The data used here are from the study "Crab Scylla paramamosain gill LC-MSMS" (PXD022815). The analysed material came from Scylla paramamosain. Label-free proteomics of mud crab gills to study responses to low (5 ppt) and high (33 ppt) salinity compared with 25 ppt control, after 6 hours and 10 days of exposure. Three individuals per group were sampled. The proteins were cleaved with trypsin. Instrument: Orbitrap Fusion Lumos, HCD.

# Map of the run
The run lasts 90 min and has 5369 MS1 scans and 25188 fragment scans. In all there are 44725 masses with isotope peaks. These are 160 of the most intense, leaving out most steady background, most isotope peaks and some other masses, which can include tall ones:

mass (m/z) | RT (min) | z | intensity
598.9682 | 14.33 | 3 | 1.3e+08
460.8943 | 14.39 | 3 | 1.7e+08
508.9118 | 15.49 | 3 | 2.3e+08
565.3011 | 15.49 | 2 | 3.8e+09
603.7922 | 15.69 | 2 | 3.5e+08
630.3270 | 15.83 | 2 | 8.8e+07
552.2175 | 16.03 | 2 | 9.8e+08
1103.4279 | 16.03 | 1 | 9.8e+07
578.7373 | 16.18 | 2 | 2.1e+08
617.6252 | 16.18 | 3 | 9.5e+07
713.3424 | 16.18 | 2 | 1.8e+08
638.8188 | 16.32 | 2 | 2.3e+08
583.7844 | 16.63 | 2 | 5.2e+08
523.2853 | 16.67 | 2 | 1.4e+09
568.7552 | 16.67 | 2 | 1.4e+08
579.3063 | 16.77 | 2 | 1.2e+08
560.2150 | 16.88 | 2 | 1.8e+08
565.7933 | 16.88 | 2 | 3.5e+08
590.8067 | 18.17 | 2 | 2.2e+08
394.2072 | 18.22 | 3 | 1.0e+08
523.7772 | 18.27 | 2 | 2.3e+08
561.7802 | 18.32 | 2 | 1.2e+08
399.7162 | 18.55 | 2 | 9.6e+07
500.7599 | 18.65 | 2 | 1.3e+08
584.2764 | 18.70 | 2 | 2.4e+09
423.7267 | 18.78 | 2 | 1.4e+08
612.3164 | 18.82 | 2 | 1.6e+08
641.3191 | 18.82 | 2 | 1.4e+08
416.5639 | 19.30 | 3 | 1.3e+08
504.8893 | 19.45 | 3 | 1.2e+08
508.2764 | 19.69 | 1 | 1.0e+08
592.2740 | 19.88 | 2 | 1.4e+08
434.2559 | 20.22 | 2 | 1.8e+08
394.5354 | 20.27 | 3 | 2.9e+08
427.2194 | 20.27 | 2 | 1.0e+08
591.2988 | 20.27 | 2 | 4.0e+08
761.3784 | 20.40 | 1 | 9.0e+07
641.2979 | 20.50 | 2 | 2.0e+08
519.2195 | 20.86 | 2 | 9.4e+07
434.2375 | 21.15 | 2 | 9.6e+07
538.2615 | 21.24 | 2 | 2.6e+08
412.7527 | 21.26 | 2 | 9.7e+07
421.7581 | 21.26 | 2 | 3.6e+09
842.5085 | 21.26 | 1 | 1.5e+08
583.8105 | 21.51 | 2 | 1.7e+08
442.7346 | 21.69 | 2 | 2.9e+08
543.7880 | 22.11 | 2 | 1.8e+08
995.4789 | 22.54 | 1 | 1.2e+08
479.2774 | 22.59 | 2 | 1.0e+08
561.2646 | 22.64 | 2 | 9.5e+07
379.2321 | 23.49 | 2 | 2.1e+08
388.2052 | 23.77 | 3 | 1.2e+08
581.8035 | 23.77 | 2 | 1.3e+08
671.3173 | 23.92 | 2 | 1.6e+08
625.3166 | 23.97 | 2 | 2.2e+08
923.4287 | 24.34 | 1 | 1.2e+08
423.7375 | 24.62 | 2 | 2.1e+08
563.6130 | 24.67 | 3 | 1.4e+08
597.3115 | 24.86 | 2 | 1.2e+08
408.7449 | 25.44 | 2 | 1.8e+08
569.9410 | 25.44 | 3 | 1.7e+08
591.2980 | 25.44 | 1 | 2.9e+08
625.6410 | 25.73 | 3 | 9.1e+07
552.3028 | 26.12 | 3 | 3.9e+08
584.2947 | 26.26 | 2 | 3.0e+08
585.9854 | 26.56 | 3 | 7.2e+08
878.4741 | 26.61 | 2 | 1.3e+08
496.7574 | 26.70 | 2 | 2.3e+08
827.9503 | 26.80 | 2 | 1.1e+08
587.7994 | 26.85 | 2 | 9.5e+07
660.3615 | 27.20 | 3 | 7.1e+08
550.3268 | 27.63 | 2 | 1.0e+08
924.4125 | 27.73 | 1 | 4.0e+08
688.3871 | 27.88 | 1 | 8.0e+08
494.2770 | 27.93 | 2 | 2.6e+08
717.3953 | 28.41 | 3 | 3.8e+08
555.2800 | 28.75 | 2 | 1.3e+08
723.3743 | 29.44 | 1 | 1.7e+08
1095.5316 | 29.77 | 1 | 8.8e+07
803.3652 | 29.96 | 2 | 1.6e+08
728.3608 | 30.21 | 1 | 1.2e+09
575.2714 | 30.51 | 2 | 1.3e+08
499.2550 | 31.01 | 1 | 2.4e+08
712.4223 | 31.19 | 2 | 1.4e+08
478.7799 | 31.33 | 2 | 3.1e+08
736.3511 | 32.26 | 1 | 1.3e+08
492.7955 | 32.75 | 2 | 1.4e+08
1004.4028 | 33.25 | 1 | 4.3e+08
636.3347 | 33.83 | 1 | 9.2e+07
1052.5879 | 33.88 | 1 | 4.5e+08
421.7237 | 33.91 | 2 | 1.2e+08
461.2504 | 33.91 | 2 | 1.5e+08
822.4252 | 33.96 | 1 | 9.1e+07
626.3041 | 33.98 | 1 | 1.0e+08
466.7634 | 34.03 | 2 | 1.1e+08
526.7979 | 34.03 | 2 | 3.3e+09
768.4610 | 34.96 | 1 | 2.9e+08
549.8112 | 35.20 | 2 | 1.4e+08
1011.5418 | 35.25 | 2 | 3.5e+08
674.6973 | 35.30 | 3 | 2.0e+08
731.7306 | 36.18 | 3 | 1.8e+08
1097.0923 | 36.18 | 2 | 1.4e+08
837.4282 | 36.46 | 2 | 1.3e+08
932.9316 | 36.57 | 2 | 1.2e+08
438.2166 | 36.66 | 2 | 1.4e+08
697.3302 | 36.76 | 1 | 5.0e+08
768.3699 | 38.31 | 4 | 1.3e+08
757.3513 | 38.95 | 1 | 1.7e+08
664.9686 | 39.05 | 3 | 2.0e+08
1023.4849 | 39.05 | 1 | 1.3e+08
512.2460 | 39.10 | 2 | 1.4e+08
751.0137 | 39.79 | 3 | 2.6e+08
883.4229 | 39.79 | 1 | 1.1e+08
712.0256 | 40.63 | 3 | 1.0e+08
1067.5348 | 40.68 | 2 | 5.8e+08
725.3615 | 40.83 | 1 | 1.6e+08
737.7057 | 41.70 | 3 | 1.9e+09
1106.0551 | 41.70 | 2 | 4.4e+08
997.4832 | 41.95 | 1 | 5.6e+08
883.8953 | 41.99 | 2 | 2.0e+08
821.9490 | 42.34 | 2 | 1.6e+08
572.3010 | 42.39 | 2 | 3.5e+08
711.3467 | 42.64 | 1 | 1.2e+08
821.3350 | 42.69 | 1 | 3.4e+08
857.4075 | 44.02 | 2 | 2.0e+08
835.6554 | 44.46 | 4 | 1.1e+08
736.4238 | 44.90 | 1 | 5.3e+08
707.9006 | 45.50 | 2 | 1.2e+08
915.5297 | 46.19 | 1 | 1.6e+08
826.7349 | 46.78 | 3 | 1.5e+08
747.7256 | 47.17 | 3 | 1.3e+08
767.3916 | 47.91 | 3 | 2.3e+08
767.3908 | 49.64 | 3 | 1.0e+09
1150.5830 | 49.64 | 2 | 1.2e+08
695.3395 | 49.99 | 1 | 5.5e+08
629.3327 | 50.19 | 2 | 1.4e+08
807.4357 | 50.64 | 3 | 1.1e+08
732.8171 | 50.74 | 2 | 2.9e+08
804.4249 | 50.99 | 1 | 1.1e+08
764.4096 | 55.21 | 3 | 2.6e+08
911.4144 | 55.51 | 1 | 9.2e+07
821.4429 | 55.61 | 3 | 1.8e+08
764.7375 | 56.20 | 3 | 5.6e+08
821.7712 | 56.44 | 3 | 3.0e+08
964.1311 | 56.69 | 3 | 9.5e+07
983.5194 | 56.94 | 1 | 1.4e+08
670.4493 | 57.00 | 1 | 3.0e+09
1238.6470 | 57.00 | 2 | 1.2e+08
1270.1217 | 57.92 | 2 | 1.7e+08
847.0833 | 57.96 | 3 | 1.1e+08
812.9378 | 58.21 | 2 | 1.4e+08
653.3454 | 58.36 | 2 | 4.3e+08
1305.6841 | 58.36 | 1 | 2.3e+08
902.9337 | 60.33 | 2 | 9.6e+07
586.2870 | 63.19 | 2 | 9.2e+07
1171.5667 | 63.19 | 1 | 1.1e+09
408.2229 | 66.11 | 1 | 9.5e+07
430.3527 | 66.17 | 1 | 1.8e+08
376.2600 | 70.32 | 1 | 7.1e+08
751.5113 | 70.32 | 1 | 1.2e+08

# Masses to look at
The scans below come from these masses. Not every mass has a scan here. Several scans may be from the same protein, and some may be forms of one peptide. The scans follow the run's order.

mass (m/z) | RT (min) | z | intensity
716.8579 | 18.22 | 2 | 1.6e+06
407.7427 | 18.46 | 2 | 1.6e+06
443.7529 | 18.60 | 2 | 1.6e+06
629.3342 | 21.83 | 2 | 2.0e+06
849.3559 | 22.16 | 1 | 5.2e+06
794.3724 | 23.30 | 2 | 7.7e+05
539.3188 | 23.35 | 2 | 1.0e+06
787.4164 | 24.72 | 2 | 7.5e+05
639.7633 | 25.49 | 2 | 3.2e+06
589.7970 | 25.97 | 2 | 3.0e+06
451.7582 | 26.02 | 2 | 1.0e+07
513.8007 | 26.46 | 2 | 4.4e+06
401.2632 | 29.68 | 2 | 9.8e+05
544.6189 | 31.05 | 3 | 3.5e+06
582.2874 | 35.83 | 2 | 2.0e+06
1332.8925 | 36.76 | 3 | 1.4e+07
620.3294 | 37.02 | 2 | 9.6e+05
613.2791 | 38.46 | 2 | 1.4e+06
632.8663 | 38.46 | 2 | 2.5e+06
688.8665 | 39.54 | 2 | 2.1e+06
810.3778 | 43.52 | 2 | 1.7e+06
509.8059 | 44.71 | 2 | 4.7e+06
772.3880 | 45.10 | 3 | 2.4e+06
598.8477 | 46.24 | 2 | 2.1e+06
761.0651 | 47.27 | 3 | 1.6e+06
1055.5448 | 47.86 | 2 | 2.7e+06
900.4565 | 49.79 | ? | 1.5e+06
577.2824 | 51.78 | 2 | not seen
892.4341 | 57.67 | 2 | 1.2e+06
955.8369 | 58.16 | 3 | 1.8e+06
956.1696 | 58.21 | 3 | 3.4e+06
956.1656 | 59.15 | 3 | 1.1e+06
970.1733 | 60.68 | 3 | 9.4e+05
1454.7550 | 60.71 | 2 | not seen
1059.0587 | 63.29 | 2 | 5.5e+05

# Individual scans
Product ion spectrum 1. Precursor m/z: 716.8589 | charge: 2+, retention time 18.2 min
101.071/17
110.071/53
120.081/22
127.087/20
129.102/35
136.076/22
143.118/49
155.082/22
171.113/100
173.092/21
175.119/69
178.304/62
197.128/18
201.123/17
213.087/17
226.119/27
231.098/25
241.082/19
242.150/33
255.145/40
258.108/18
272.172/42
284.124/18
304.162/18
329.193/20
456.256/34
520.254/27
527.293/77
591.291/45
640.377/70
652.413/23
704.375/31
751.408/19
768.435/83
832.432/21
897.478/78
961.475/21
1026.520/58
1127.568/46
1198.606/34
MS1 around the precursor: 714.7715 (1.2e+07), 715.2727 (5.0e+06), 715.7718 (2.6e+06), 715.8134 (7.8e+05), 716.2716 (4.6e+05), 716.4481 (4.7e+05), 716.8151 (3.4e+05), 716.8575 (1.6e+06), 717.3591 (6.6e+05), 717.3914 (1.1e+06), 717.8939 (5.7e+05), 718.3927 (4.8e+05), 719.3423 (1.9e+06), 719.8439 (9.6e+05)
Peptide: VAATEEQLATM(ox)PR (confidence 0.99)
Protein: Phosphonoacetaldehyde hydrolase (O3P69_016622, A0AAW0SXM9)
Identified fragments: imm. Q 101.071, a2 143.118, b2 171.113, y1 175.119, b3 242.150, y2-17 255.145, y2 272.172, y4-64 456.256, y4 520.254, y5-64 527.293, y5 591.291, y6-64 640.377, y6 704.375, y7-64 768.435, y7 832.432, y8-64 897.478, y8 961.475, y9-64 1026.520, y10-64 1127.568, y11-64 1198.606

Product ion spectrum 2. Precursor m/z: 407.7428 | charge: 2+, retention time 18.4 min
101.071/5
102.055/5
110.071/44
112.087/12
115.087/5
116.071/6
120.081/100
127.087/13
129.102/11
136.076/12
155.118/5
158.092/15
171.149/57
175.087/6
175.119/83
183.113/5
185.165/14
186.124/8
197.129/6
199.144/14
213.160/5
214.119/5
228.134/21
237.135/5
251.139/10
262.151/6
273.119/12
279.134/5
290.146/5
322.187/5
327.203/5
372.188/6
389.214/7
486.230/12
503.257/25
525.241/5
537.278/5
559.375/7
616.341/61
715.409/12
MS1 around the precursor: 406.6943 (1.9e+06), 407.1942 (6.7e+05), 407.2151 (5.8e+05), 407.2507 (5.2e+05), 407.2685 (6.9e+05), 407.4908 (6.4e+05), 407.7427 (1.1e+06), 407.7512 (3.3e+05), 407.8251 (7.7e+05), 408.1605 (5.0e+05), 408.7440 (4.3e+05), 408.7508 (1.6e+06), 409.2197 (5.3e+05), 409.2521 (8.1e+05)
Peptide: VVLNVDR (confidence 0.99)
Protein: Basement membrane-specific heparan sulfate proteoglycan core protein-like (O3P69_003489, A0AAW0UHW4)
Identified fragments: imm. R-17 112.087, y1-17 158.092, a2 171.149, y1 175.119, VL-28 internal 185.165, NV-28 internal 186.124, b2 199.144, VL internal 213.160, NV internal 214.119, LN internal 228.134, y2-17 273.119, y2 290.146, VLN internal 327.203, y3-17 372.188, y3 389.214, y4-17 486.230, y4 503.257, y5 616.341, y6 715.409

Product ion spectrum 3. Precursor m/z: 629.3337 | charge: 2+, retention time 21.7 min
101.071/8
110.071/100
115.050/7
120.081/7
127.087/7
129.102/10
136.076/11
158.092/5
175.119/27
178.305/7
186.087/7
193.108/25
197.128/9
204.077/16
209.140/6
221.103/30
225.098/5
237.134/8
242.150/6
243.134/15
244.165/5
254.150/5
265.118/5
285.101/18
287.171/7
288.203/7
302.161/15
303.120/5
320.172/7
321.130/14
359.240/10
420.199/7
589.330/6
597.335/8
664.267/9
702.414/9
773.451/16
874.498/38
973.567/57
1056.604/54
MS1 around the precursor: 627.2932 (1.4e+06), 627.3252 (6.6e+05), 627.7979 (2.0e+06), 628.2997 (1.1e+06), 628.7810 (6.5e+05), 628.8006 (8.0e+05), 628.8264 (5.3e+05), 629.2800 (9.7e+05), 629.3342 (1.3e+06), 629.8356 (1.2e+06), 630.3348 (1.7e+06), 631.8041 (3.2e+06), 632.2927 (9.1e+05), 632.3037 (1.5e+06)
Peptide: HM(ox)VTALTEALR (confidence 0.99)
Protein: Dehydrogenase/reductase SDR family member 11 (O3P69_002112, A0AAW0V593)
Identified fragments: imm. H 110.071, y1-17 158.092, y1 175.119, b2-64 221.103, b2 285.101, y2 288.203, b3-64 320.172, y3 359.240, y5 589.330, precursor-64(2+) 597.335, y6 702.414, y7 773.451, y8 874.498, y9 973.567, y10-64 1056.604

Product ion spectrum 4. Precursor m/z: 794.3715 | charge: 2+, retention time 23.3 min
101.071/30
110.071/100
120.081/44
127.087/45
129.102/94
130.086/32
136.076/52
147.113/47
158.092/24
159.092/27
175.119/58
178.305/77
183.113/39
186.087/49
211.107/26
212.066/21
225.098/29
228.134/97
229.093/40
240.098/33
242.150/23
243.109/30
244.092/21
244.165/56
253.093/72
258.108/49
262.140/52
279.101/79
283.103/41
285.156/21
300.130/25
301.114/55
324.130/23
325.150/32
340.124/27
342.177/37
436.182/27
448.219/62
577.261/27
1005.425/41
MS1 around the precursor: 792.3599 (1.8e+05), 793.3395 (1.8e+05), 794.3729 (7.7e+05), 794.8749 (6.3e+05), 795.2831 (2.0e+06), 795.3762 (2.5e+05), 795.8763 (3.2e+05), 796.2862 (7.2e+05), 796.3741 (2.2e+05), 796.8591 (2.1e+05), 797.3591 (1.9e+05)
Peptide: INNAGIGNEQEWDK (confidence 0.99)
Protein: 15-hydroxyprostaglandin dehydrogenase [NAD(+)] (O3P69_006842, A0AAW0U176)
Identified fragments: imm. Q 101.071, y1-18 129.102, y1-17 130.086, y1 147.113, imm. W 159.092, b2-17 211.107, b2 228.134, AGI internal 242.150, NAG internal 243.109, y2 262.140, GNE-18 internal 283.103, IGN internal 285.156, NNA internal 300.130, GNE internal 301.114, b3-17 325.150, b3 342.177, y3 448.219, y4 577.261, y8 1005.425

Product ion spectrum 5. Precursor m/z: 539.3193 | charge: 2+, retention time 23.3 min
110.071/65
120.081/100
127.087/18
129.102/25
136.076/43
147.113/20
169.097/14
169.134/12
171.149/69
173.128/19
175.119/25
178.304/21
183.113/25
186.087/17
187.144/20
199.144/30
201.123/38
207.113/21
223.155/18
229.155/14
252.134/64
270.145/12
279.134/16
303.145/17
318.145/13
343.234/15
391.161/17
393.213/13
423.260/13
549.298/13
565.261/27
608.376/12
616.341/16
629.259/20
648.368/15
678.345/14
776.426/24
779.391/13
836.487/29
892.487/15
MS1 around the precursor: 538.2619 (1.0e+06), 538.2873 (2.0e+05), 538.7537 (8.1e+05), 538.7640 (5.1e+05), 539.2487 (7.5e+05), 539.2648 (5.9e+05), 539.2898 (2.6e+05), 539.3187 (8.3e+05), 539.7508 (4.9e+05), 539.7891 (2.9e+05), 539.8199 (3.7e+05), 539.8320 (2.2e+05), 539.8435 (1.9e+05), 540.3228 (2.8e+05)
Peptide: none found

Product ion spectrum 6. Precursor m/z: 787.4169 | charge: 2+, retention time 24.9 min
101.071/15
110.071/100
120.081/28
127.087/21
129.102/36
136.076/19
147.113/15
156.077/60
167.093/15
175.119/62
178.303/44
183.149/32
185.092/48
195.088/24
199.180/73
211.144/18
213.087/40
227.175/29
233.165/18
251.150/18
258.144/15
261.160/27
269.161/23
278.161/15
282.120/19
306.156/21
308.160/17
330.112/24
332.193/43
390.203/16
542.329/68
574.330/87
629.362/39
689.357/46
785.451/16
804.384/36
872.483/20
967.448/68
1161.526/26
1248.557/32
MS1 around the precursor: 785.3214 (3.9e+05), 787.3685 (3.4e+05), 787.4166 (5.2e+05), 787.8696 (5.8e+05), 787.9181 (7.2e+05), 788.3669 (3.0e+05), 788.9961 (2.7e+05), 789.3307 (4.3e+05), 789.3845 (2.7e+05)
Peptide: LIEAM(ox)QSGVSPIGQK (confidence 0.99)
Protein: LSM12 anticodon-binding domain-containing protein (O3P69_009071, A0AAW0TQ52)
Identified fragments: imm. Q 101.071, y1-18 129.102, y1 147.113, a2 199.180, b2 227.175, y2-17 258.144, y3 332.193, y5 542.329, y6 629.362, y8 785.451, y9 872.483

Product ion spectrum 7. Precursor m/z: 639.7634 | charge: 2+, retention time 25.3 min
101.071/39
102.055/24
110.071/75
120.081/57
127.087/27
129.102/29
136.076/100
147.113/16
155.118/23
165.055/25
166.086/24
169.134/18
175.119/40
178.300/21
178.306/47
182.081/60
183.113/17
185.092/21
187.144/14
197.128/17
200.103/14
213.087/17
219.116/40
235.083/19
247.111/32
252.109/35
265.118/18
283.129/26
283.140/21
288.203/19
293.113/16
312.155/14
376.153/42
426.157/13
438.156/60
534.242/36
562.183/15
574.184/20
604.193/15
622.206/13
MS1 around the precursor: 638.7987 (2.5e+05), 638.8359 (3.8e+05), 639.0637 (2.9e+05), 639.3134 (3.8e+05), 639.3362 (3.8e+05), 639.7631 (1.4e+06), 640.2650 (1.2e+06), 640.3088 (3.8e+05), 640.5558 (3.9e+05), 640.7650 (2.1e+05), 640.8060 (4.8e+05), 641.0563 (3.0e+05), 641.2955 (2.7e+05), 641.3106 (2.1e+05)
Peptide: M(ox)VEYEEAQTY (confidence 0.60)
Protein: small monomeric GTPase (O3P69_009528, A0AAW0STW1), if the peptide is right
Identified fragments: imm. Q 101.071, imm. E 102.055, imm. Y 136.076, y1 182.081, b2-64 183.113, a2 219.116, b2 247.111, y2-18 265.118, y2 283.129, b3-64 312.155, b3 376.153

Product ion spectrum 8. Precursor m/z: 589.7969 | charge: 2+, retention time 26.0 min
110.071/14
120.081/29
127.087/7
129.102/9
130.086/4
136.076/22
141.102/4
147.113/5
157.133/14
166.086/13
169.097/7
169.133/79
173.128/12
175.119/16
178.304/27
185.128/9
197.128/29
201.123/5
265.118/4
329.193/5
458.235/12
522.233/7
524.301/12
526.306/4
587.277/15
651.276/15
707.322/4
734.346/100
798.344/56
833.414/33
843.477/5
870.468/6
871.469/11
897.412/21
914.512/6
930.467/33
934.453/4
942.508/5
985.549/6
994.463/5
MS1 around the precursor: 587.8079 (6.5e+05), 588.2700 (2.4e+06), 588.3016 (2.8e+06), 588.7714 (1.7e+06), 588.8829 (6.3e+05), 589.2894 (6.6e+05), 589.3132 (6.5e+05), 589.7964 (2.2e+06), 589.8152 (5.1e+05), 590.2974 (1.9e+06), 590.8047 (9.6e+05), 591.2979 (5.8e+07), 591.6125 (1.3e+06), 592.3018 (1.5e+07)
Peptide: IAPVFEEM(ox)AR (confidence 0.99)
Protein: Thioredoxin-like protein 1 (O3P69_003897, A0AAW0UHB6)
Identified fragments: imm. F 120.081, a2 157.133, y1 175.119, b2 185.128, y3-64 329.193, y4-64 458.235, y4 522.233, y5-64 587.277, y5 651.276, y6-64 734.346, y6 798.344, y7-64 833.414, y7 897.412, y8-64 930.467, y8 994.463

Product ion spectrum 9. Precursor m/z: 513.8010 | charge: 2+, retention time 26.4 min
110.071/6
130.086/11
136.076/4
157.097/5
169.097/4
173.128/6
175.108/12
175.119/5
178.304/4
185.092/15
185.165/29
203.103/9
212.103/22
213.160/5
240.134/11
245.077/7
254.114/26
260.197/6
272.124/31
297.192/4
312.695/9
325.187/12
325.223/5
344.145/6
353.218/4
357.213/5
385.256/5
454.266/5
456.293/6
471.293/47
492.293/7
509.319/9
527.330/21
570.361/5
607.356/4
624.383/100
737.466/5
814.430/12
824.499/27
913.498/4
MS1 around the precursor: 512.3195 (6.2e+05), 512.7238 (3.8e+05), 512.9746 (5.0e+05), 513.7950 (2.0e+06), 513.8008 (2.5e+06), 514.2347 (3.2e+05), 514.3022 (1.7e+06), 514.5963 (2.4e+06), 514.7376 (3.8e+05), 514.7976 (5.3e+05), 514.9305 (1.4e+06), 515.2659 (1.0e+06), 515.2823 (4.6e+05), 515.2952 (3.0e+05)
Peptide: TTSIPAAIRP (confidence 0.99)
Protein: CLIC N-terminal domain-containing protein (O3P69_008440, A0AAW0SLK4)
Identified fragments: PA internal 169.097, a2 175.108, b2-18 185.092, b2 203.103, PAA internal 240.134, b3-18 272.124, y6(2+) 312.695, IPAA internal 353.218, y3 385.256, y4 456.293, PAAIR internal 509.319, y5 527.330, y6-17 607.356, y6 624.383, y7 737.466, y8 824.499

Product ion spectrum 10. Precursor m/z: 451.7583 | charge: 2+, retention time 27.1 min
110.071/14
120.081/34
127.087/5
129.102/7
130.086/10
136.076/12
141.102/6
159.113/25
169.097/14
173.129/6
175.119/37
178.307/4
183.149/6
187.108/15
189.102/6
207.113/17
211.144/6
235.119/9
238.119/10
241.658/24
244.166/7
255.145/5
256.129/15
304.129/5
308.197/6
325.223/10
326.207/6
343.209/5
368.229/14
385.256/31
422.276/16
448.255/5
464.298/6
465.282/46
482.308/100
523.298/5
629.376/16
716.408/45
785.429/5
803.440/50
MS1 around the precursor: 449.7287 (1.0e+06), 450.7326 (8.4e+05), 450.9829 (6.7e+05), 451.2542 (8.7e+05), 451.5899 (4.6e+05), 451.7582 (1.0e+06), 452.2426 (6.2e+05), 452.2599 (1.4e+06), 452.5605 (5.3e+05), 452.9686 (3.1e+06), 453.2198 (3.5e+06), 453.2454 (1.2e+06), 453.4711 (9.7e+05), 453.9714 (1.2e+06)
Peptide: VSSFPPIR (confidence 0.99)
Protein: Uncharacterized protein (O3P69_006805, A0AAW0U1C5)
Identified fragments: imm. F 120.081, a2 159.113, b2-18 169.097, y1 175.119, PI-28 internal 183.149, b2 187.108, PI internal 211.144, y4(2+) 241.658, b3-18 256.129, PPI internal 308.197, y3-17 368.229, y3 385.256, y4-18 464.298, y4-17 465.282, y4 482.308, y5 629.376, y6 716.408, y7-18 785.429, y7 803.440

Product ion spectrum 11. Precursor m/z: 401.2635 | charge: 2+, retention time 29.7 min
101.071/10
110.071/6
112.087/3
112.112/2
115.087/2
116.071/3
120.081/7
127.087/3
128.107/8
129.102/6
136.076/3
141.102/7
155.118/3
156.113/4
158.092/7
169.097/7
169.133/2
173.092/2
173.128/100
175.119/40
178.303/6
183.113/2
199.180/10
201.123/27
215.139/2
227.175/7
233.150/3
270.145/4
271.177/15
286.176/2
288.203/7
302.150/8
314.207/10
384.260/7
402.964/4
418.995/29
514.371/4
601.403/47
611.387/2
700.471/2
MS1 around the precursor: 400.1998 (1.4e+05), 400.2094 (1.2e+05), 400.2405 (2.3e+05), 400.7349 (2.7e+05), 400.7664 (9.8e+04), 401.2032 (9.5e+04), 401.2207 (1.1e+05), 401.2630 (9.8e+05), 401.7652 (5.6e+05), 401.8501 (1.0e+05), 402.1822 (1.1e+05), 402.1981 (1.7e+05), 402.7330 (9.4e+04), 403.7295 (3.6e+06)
Peptide: TVSILLR (confidence 0.60); ISSLLLR (confidence 0.35)
More than one peptide fits the precursor and some of the fragments.
Protein: T-complex protein 1 subunit delta (O3P69_003901, A0AAW0UE47), if the peptide is right
Identified fragments, assuming the first: imm. R-17 112.087, y1-17 158.092, a2 173.128, y1 175.119, b2-18 183.113, IL-28 internal 199.180, b2 201.123, IL internal 227.175, b3-18 270.145, y2-17 271.177, y2 288.203, SIL internal 314.207, y3-17 384.260, y4 514.371, y5 601.403, y6 700.471

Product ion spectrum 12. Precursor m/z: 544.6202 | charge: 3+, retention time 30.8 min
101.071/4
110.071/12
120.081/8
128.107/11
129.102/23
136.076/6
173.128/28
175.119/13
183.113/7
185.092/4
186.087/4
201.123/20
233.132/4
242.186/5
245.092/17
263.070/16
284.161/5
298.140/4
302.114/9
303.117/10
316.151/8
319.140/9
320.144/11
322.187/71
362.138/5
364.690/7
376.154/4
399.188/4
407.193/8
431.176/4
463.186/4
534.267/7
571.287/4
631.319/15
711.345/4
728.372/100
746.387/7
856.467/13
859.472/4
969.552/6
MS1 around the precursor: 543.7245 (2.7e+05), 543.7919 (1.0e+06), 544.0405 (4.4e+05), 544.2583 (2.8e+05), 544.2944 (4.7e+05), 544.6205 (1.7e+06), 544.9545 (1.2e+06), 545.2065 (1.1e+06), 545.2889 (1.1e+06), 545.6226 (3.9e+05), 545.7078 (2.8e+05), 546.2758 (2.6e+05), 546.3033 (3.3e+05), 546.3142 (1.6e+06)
Peptide: VTTVDM(ox)LKPPPDFR (confidence 0.99)
Protein: CLIC N-terminal domain-containing protein (O3P69_008440, A0AAW0SLK4)
Identified fragments: imm. F 120.081, a2 173.128, y1 175.119, b2-18 183.113, b2 201.123, LK internal 242.186, DM(ox) internal 263.070, b3-18 284.161, TVD-18 internal 298.140, TVD internal 316.151, y2 322.187, VDM(ox) internal 362.138, y6(2+) 364.690, DM(ox)L internal 376.154, PPPD internal 407.193, TVDM(ox) internal 463.186, y4 534.267, y5 631.319, y6-17 711.345, y6 728.372, y7 856.467, y8 969.552

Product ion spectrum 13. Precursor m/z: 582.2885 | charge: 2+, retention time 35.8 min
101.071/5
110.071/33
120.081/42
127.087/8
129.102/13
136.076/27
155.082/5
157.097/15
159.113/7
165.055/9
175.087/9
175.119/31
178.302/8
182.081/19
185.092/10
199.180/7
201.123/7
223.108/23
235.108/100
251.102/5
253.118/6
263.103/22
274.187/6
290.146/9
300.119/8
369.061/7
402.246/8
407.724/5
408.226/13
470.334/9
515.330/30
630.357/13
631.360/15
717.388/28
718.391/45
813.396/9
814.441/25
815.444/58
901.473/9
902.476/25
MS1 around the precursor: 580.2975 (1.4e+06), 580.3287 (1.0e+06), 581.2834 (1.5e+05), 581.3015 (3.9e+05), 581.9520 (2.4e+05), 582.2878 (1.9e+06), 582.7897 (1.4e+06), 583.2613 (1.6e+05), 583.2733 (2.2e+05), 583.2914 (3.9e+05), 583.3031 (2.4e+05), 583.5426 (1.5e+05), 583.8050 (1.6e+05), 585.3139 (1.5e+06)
Peptide: DFSPSDLQVR (confidence 0.99)
Protein: SHSP domain-containing protein (O3P69_011087, A0AAW0STC1)
Identified fragments: imm. Q 101.071, imm. F 120.081, SP-28 internal 157.097, y1 175.119, SP internal 185.092, a2 235.108, b2 263.103, y2 274.187, PSD internal 300.119, y3 402.246, y7(2+) 407.724, y4 515.330, y5 630.357, y6 717.388, y7 814.441, y8 901.473

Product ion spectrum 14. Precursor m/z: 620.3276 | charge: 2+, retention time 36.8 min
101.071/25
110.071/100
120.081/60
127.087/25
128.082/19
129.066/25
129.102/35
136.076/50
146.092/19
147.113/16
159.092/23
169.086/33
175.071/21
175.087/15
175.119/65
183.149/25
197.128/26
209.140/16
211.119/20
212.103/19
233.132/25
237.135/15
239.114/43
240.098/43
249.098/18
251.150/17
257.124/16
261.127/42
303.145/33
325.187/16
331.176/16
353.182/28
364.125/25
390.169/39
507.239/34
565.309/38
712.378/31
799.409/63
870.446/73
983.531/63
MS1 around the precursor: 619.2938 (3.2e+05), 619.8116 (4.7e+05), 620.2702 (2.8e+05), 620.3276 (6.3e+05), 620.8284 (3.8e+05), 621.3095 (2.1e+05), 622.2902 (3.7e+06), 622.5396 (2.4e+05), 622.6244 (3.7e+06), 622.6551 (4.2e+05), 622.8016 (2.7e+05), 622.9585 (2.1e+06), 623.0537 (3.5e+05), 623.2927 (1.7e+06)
Peptide: QQLASFGGYLR (confidence 0.99)
Protein: Basement membrane-specific heparan sulfate proteoglycan core protein-like (O3P69_003489, A0AAW0UHW4)
Identified fragments: a1 101.071, imm. F 120.081, imm. Y 136.076, y1 175.119, b2-18 239.114, b2-17 240.098, b2 257.124, b3-17 353.182, y5 565.309, y6 712.378, y7 799.409, y8 870.446, y9 983.531

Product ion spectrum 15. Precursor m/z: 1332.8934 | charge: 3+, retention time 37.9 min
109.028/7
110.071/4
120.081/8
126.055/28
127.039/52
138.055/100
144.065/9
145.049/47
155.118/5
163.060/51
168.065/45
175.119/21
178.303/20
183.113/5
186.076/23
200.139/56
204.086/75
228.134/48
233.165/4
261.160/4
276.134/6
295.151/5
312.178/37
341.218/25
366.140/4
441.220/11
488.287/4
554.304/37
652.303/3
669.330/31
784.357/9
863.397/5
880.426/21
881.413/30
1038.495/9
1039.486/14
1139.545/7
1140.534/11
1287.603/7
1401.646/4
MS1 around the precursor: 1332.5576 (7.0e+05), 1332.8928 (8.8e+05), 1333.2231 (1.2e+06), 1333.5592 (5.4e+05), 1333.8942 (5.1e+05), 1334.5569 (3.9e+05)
Peptide: none found

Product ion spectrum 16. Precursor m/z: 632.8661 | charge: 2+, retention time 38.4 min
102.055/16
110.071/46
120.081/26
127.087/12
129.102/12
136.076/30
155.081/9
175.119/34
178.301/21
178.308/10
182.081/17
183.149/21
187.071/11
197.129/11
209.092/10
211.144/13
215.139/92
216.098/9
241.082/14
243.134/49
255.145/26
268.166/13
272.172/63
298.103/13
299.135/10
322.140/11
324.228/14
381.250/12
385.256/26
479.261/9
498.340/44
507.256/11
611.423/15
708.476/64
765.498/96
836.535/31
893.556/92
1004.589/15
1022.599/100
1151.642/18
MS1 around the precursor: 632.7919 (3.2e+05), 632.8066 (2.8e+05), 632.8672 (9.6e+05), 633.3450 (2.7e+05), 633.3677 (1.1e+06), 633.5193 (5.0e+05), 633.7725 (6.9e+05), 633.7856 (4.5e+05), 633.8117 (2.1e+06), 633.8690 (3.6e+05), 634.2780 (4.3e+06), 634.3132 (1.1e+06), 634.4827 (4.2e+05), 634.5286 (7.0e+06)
Peptide: LEEGAGPILIPR (confidence 0.99)
Protein: Oxaloacetate tautomerase FAHD1, mitochondrial (O3P69_014703, A0AAW0U285)
Identified fragments: imm. E 102.055, GP-28 internal 127.087, GP internal 155.081, y1 175.119, PI-28 internal 183.149, EG internal 187.071, PI internal 211.144, a2 215.139, b2 243.134, y2-17 255.145, GPI internal 268.166, y2 272.172, PIL internal 324.228, GPIL internal 381.250, y3 385.256, y4 498.340, y5 611.423, y6 708.476, y7 765.498, y8 836.535, y9 893.556, y10-18 1004.589, y10 1022.599, y11 1151.642

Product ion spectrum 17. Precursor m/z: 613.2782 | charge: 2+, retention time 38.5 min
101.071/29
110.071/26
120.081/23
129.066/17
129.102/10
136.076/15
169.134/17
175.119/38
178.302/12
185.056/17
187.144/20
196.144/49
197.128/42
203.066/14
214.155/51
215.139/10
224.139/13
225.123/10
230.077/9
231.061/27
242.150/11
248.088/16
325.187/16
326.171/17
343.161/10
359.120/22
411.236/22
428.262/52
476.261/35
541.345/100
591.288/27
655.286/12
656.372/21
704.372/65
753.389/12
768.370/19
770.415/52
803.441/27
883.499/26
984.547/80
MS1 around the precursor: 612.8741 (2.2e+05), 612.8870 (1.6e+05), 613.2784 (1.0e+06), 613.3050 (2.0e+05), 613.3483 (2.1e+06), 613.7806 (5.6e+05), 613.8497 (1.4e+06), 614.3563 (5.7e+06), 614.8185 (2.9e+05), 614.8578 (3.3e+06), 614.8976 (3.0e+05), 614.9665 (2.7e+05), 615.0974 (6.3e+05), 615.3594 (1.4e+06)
Peptide: DDQVLDM(ox)FAR (confidence 0.90)
Protein: Dehydrogenase/reductase SDR family member 11 (O3P69_002112, A0AAW0V593)
Identified fragments: imm. Q 101.071, imm. F 120.081, y1 175.119, a2 203.066, b2 231.061, b3 359.120, y4-64 476.261, y5-64 591.288, y5 655.286, y6-64 704.372, y6 768.370, y7-64 803.441

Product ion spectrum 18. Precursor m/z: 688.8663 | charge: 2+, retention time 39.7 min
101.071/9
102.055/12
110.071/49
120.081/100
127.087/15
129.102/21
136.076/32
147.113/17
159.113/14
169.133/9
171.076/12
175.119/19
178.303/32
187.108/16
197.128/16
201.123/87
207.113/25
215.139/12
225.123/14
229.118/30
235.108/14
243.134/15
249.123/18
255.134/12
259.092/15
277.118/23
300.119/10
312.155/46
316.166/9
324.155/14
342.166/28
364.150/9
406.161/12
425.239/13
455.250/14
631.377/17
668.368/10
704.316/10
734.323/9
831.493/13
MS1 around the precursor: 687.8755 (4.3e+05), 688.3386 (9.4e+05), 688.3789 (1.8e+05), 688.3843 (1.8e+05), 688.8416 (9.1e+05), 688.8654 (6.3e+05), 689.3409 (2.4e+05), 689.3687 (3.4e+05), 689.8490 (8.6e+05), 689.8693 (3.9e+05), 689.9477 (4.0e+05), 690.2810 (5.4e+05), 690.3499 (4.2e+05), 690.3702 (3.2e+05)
Peptide: DLTSETVANSLVK (confidence 0.90)
Protein: 15-hydroxyprostaglandin dehydrogenase [NAD(+)] (O3P69_006842, A0AAW0U176)
Identified fragments: imm. E 102.055, y1-18 129.102, y1 147.113, a2 201.123, b2 229.118, b3-18 312.155, y6 631.377, y8 831.493

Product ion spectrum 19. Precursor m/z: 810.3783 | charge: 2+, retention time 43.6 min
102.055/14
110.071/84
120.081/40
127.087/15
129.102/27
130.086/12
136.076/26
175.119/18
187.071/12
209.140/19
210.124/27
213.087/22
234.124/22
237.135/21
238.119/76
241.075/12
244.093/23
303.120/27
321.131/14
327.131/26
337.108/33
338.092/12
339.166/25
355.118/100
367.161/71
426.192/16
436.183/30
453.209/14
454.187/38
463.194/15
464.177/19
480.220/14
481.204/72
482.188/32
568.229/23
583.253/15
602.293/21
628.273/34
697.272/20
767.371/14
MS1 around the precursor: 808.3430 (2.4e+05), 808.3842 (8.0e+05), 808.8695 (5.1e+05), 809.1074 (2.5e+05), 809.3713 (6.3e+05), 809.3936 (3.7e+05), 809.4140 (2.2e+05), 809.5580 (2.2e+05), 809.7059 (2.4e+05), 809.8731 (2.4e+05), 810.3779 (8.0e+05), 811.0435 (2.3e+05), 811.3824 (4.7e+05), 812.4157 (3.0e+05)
Peptide: none found

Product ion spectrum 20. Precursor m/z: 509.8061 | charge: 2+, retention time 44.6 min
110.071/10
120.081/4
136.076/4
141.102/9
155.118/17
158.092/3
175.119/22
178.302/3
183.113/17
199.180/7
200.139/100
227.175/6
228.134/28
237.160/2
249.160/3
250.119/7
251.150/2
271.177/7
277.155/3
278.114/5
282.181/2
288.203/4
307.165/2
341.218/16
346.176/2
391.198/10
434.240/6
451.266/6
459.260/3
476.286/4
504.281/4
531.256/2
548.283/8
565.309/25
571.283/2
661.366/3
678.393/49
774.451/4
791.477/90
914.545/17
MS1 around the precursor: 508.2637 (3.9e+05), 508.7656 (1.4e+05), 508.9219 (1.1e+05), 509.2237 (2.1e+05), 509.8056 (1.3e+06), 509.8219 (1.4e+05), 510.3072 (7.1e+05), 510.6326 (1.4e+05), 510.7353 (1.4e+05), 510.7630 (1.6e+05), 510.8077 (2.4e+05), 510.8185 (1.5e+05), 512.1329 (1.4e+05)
Peptide: NILLNYLR (confidence 0.99)
Protein: CLIC N-terminal domain-containing protein (O3P69_008440, A0AAW0SLK4)
Identified fragments: imm. Y 136.076, y1-17 158.092, y1 175.119, IL-28 internal 199.180, a2 200.139, IL internal 227.175, b2 228.134, YL-28 internal 249.160, NY-28 internal 250.119, y2-17 271.177, YL internal 277.155, NY internal 278.114, y2 288.203, b3 341.218, LNY internal 391.198, y3-17 434.240, y3 451.266, LLNY internal 504.281, y4-17 548.283, y4 565.309, y5-17 661.366, y5 678.393, y6-17 774.451, y6 791.477

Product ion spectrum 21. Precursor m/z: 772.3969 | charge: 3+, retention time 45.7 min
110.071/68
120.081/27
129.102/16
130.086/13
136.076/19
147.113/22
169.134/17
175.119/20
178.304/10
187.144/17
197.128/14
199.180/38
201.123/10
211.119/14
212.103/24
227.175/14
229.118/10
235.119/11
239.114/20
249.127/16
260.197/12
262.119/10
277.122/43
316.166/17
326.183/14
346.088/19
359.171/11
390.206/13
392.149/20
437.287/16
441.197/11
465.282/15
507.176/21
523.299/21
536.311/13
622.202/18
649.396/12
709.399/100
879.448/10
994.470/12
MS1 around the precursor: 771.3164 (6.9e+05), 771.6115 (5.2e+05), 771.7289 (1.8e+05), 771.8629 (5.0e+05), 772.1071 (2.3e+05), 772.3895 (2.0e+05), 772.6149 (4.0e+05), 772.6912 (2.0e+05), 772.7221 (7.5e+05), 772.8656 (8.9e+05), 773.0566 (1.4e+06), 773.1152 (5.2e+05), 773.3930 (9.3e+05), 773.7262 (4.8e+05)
Peptide: no confident match

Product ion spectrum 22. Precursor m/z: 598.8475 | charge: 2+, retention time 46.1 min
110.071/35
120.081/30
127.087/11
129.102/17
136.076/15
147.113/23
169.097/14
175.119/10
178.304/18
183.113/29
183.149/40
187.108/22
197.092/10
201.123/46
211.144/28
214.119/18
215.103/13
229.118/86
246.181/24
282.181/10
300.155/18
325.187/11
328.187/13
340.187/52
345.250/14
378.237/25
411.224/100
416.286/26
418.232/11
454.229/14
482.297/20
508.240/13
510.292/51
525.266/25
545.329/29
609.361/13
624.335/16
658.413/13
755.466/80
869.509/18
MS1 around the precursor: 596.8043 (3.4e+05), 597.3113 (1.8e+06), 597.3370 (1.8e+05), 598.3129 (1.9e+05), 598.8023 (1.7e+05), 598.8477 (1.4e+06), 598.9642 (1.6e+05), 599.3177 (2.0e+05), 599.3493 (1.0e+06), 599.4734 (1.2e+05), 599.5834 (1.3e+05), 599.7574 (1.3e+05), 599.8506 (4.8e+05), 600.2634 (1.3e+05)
Peptide: LDVNPIEAVVK (confidence 0.99)
Protein: Phosphonoacetaldehyde hydrolase (O3P69_016622, A0AAW0SXM9)
Identified fragments: y1-18 129.102, y1 147.113, a2 201.123, b2 229.118, y2 246.181, EAV internal 300.155, NPI internal 325.187, b3 328.187, PIE internal 340.187, y3 345.250, y7(2+) 378.237, PIEA internal 411.224, y4 416.286, NPIE internal 454.229, PIEAV internal 510.292, y5 545.329, PIEAVV internal 609.361, y6 658.413, y7 755.466, y8 869.509

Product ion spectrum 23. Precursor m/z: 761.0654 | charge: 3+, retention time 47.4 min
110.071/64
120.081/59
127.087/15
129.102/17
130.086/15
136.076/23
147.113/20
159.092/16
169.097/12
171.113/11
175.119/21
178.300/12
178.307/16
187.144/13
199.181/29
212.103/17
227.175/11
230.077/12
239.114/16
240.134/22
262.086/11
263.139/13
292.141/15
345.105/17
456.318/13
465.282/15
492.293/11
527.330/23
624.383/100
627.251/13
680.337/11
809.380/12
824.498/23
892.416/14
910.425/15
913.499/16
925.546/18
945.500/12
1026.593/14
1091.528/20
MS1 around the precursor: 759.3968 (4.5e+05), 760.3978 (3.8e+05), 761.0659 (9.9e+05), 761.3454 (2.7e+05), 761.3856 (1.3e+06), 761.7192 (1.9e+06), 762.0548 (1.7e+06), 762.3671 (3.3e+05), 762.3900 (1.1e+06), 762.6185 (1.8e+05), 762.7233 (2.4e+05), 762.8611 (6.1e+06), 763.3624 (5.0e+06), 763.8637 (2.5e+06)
Peptide: K(carb)HEELETPTFTTSIPAAIRP (confidence 0.35)
Protein: CLIC N-terminal domain-containing protein (O3P69_008440, A0AAW0SLK4), if the peptide is right
Identified fragments: imm. H 110.071, imm. F 120.081, PA internal 169.097, PAA internal 240.134, b2-17 292.141, y5 527.330, y6 624.383, b5 680.337, b6 809.380, y8 824.498, b7-18 892.416, b7 910.425, y9 925.546, y10 1026.593

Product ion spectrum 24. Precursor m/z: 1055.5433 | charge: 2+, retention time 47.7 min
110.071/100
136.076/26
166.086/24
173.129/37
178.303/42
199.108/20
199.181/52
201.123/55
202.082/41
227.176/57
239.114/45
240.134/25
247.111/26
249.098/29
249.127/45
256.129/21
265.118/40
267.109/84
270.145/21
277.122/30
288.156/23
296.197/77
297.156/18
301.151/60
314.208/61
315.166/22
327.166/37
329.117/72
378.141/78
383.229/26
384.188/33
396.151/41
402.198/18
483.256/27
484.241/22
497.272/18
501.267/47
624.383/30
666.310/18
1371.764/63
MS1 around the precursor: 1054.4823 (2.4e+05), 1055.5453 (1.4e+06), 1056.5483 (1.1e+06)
Peptide: HEELETPTFTTSIPAAIRP (confidence 0.60)
Protein: CLIC N-terminal domain-containing protein (O3P69_008440, A0AAW0SLK4), if the peptide is right
Identified fragments: imm. H 110.071, a2 239.114, PAA internal 240.134, b2-18 249.098, b2 267.109, b3-18 378.141, b3 396.151, y6 624.383, y13 1371.764

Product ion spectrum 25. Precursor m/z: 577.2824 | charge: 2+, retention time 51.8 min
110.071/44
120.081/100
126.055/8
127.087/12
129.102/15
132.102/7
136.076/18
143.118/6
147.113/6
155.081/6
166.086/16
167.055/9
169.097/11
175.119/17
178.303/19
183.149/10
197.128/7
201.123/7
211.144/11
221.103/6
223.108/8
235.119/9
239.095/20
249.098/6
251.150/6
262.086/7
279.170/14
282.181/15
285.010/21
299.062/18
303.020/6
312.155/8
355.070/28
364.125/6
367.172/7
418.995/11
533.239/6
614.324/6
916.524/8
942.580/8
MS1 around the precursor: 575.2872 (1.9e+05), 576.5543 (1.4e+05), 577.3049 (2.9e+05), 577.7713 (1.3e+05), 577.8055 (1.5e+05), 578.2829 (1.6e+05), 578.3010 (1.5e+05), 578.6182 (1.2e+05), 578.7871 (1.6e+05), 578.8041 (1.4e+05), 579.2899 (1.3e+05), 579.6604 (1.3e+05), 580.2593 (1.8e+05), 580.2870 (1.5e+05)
Peptide: TAM(ox)NVNDIFL (confidence 0.60)
Protein: small monomeric GTPase (O3P69_009528, A0AAW0STW1), if the peptide is right
Identified fragments: imm. F 120.081, y1 132.102, b2-18 155.081, y2 279.170, b5 533.239

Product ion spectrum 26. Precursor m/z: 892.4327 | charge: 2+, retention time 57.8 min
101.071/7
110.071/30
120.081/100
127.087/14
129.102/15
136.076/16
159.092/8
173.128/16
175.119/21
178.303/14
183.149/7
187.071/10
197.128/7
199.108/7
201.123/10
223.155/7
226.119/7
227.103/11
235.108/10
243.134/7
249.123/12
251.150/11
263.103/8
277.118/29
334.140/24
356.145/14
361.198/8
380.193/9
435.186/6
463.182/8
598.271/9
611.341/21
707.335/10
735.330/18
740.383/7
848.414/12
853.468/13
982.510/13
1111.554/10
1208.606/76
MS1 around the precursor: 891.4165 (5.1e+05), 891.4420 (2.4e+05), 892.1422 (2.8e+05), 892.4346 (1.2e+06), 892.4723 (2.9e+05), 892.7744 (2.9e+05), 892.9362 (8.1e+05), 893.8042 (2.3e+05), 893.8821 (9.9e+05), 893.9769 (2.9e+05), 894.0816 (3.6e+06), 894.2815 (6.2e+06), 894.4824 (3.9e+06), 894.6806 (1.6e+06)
Peptide: ADFEIPEELEHLWR (confidence 0.99)
Protein: CLIC N-terminal domain-containing protein (O3P69_008440, A0AAW0SLK4)
Identified fragments: imm. H 110.071, imm. F 120.081, imm. W 159.092, y1 175.119, b2 187.071, PE-28 internal 199.108, HL-28 internal 223.155, PE internal 227.103, DF-28 internal 235.108, EI internal 243.134, FE-28 internal 249.123, HL internal 251.150, DF internal 263.103, FE internal 277.118, b3 334.140, PEE internal 356.145, y2 361.198, LEH internal 380.193, a4 435.186, b4 463.182, PEELE internal 598.271, y4 611.341, PEELEH internal 735.330, y5 740.383, y6 853.468, y7 982.510, y8 1111.554, y9 1208.606

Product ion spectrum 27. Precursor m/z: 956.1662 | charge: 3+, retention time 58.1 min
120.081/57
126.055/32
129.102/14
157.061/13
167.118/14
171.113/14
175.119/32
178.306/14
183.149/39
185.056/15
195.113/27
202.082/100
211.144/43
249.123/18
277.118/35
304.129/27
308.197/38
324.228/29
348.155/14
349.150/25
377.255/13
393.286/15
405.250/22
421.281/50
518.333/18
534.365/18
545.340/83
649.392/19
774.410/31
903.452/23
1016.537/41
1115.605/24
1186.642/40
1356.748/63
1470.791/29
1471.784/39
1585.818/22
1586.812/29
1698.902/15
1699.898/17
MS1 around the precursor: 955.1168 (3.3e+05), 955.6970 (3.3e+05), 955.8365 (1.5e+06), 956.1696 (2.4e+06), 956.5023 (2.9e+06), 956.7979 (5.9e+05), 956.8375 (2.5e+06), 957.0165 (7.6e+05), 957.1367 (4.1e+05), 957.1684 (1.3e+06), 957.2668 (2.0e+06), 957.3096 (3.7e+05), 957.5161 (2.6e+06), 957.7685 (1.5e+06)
Peptide: SNFEATPPPILIDN(deam)GLAVLENDKIER (confidence 0.50)
Protein: CLIC N-terminal domain-containing protein (O3P69_008440, A0AAW0SLK4), if the peptide is right
Identified fragments: imm. F 120.081, PP-28 internal 167.118, GL internal 171.113, y1 175.119, PI-28 internal 183.149, b2-17 185.056, PP internal 195.113, b2 202.082, PI internal 211.144, FE-28 internal 249.123, FE internal 277.118, PPI internal 308.197, PIL internal 324.228, FEA internal 348.155, b3 349.150, PPPI internal 405.250, PPIL internal 421.281, PPPIL internal 518.333, PPILI internal 534.365, y4 545.340, PPILID internal 649.392, y6 774.410, y7 903.452, y8 1016.537, y9 1115.605, y10 1186.642, y12 1356.748, y13 1471.784, y14 1586.812, y15 1699.898

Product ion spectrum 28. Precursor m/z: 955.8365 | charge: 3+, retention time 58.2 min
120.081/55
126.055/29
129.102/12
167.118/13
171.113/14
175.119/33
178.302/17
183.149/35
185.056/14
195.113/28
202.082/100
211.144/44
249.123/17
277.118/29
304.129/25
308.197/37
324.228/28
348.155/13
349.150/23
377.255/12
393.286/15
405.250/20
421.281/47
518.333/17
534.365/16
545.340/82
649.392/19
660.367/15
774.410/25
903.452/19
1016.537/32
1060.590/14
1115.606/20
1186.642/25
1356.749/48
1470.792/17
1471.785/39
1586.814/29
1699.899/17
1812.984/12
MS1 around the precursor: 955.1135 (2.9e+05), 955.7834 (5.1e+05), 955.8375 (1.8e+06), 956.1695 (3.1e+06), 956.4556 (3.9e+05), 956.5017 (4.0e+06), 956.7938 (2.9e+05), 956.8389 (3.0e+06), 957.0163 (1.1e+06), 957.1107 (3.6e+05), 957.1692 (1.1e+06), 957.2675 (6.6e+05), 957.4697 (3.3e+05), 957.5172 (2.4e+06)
Peptide: SNFEATPPPILIDNGLAVLENDKIER (confidence 0.90)
Protein: CLIC N-terminal domain-containing protein (O3P69_008440, A0AAW0SLK4)
Identified fragments: imm. F 120.081, PP-28 internal 167.118, GL internal 171.113, y1 175.119, PI-28 internal 183.149, b2-17 185.056, PP internal 195.113, b2 202.082, PI internal 211.144, FE-28 internal 249.123, FE internal 277.118, PPI internal 308.197, PIL internal 324.228, FEA internal 348.155, b3 349.150, PPPI internal 405.250, PPIL internal 421.281, PPPIL internal 518.333, PPILI internal 534.365, y4 545.340, PPILID internal 649.392, y5 660.367, y6 774.410, y7 903.452, y8 1016.537, y9 1115.606, y10 1186.642, y12 1356.749, y13 1470.792

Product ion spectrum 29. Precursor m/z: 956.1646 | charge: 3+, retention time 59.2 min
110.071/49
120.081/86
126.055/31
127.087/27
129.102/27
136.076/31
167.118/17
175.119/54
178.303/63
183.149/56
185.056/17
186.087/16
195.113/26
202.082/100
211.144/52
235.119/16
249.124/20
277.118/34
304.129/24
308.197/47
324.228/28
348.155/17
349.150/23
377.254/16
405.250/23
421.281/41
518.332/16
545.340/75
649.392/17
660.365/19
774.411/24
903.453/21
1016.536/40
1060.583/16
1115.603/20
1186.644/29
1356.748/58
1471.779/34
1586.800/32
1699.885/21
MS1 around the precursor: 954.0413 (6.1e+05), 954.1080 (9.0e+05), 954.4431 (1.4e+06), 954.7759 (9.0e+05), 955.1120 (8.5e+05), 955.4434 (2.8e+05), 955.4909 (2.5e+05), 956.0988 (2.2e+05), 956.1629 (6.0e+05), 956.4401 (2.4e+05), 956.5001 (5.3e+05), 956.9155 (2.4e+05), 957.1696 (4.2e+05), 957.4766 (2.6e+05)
Relative to scan 28, the neutral mass is about 0.98 Da heavier. Shared peaks include that scan's y4, y5, y6, y7, y8, y9, y10 and y12. Moved by the same mass: that scan's y13 to 1471.779.
Peptide: SNFEATPPPILIDN(deam)GLAVLENDKIER (confidence 0.99)
Protein: CLIC N-terminal domain-containing protein (O3P69_008440, A0AAW0SLK4)
Identified fragments: imm. F 120.081, PP-28 internal 167.118, y1 175.119, PI-28 internal 183.149, b2-17 185.056, PP internal 195.113, b2 202.082, PI internal 211.144, FE-28 internal 249.124, FE internal 277.118, PPI internal 308.197, PIL internal 324.228, FEA internal 348.155, b3 349.150, PPPI internal 405.250, PPIL internal 421.281, PPPIL internal 518.332, y4 545.340, PPILID internal 649.392, y5 660.365, y6 774.411, y7 903.453, y8 1016.536, y19(2+) 1060.583, y9 1115.603, y10 1186.644, y12 1356.748, y13 1471.779, y14 1586.800, y15 1699.885

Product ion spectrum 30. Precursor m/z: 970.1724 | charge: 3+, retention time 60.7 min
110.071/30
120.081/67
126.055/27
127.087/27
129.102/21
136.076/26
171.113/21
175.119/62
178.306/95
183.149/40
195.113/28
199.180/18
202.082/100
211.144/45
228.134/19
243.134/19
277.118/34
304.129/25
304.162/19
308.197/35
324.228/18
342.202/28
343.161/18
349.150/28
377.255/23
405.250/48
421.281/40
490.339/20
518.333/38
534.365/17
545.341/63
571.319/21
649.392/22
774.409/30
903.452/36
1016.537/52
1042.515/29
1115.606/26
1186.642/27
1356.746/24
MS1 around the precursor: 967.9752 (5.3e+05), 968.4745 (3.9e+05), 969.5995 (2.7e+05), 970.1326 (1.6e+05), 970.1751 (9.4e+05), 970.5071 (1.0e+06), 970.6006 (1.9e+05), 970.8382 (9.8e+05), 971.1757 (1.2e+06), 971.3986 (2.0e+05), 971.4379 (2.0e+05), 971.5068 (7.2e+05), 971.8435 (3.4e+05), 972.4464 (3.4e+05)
Peptide: no confident match

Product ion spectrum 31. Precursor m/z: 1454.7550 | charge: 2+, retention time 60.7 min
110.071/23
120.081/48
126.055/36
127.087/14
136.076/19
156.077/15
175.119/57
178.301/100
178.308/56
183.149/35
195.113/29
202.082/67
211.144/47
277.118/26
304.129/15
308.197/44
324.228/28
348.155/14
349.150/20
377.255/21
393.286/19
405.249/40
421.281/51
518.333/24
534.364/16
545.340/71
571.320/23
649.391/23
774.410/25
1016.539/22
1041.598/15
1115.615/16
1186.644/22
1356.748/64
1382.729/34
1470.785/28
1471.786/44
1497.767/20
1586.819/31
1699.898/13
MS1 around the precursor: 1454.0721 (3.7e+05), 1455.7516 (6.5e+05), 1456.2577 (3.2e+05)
Peptide: unknown

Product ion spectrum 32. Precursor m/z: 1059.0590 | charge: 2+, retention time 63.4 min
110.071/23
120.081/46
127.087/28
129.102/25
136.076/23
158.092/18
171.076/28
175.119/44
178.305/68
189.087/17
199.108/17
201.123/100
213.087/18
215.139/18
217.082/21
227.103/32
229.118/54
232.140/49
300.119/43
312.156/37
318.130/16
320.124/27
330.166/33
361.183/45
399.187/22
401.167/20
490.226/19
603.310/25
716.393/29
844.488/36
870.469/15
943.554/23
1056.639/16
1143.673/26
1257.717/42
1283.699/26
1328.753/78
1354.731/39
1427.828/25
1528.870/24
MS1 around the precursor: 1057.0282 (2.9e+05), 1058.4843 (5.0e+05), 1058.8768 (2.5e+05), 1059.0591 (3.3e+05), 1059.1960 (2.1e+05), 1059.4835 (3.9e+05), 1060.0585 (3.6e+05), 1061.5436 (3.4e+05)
Peptide: unassigned

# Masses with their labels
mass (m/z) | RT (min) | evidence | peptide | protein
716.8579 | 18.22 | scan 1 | VAATEEQLATM(ox)PR | Phosphonoacetaldehyde hydrolase (A0AAW0SXM9)
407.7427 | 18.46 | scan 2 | VVLNVDR | Basement membrane-specific heparan sulfate proteoglycan core protein-like (A0AAW0UHW4)
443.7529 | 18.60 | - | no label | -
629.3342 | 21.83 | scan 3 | HM(ox)VTALTEALR | Dehydrogenase/reductase SDR family member 11 (A0AAW0V593)
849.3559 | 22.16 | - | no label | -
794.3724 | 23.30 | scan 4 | INNAGIGNEQEWDK | 15-hydroxyprostaglandin dehydrogenase [NAD(+)] (A0AAW0U176)
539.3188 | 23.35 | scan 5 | no label | -
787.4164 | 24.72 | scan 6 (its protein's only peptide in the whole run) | LIEAM(ox)QSGVSPIGQK | LSM12 anticodon-binding domain-containing protein (A0AAW0TQ52) (rests on one peptide)
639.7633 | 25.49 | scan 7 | M(ox)VEYEEAQTY (uncertain) | small monomeric GTPase (A0AAW0STW1), if the peptide is right
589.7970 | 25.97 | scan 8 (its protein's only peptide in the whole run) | IAPVFEEM(ox)AR | Thioredoxin-like protein 1 (A0AAW0UHB6) (rests on one peptide)
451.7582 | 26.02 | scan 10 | VSSFPPIR | Uncharacterized protein (A0AAW0U1C5)
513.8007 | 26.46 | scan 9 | TTSIPAAIRP | CLIC N-terminal domain-containing protein (A0AAW0SLK4)
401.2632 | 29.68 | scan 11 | TVSILLR (uncertain) | T-complex protein 1 subunit delta (A0AAW0UE47), if the peptide is right
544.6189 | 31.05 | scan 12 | VTTVDM(ox)LKPPPDFR | CLIC N-terminal domain-containing protein (A0AAW0SLK4)
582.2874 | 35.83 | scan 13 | DFSPSDLQVR | SHSP domain-containing protein (A0AAW0STC1)
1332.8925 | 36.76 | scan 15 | no label | -
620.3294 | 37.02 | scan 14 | QQLASFGGYLR | Basement membrane-specific heparan sulfate proteoglycan core protein-like (A0AAW0UHW4)
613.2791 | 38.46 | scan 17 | DDQVLDM(ox)FAR | Dehydrogenase/reductase SDR family member 11 (A0AAW0V593)
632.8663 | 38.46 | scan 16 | LEEGAGPILIPR | Oxaloacetate tautomerase FAHD1, mitochondrial (A0AAW0U285)
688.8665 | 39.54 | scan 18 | DLTSETVANSLVK | 15-hydroxyprostaglandin dehydrogenase [NAD(+)] (A0AAW0U176)
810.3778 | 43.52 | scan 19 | no label | -
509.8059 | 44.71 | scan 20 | NILLNYLR | CLIC N-terminal domain-containing protein (A0AAW0SLK4)
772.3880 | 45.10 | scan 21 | no label | -
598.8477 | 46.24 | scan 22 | LDVNPIEAVVK | Phosphonoacetaldehyde hydrolase (A0AAW0SXM9)
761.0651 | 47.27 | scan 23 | K(carb)HEELETPTFTTSIPAAIRP (only a guess) | CLIC N-terminal domain-containing protein (A0AAW0SLK4), if the peptide is right
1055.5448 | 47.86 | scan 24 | HEELETPTFTTSIPAAIRP (uncertain) | CLIC N-terminal domain-containing protein (A0AAW0SLK4), if the peptide is right
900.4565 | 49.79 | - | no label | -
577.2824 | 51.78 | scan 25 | TAM(ox)NVNDIFL (uncertain) | small monomeric GTPase (A0AAW0STW1), if the peptide is right
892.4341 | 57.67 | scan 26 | ADFEIPEELEHLWR | CLIC N-terminal domain-containing protein (A0AAW0SLK4)
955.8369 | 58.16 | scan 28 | SNFEATPPPILIDNGLAVLENDKIER | CLIC N-terminal domain-containing protein (A0AAW0SLK4)
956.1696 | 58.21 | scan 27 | SNFEATPPPILIDN(deam)GLAVLENDKIER (uncertain) | CLIC N-terminal domain-containing protein (A0AAW0SLK4), if the peptide is right
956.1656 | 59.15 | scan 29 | SNFEATPPPILIDN(deam)GLAVLENDKIER | CLIC N-terminal domain-containing protein (A0AAW0SLK4)
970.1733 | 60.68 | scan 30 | no label | -
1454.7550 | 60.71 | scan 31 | no label | -
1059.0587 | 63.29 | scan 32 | no label | -

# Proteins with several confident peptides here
- Scans 1 and 22: 2 peptides of Phosphonoacetaldehyde hydrolase (O3P69_016622, A0AAW0SXM9). These scans cover residues 195-205 and 233-245 of its 291 residues.
- Scans 2 and 14: 2 peptides of Basement membrane-specific heparan sulfate proteoglycan core protein-like (O3P69_003489, A0AAW0UHW4). These scans cover residues 2153-2159 and 2181-2191 of its 2412 residues.
- Scans 3 and 17: 2 peptides of Dehydrogenase/reductase SDR family member 11 (O3P69_002112, A0AAW0V593). These scans cover residues 67-76 and 163-173 of its 251 residues.
- Scans 4 and 18: 2 peptides of 15-hydroxyprostaglandin dehydrogenase [NAD(+)] (O3P69_006842, A0AAW0U176). These scans cover residues 114-127 and 241-253 of its 281 residues.
- Scans 9, 12, 20, 26, 28 and 29: 5 peptides of CLIC N-terminal domain-containing protein (O3P69_008440, A0AAW0SLK4). These scans cover residues 127-166, 209-216, 257-270 and 315-324 of its 324 residues. Scans 23, 24 and 27 may belong here too.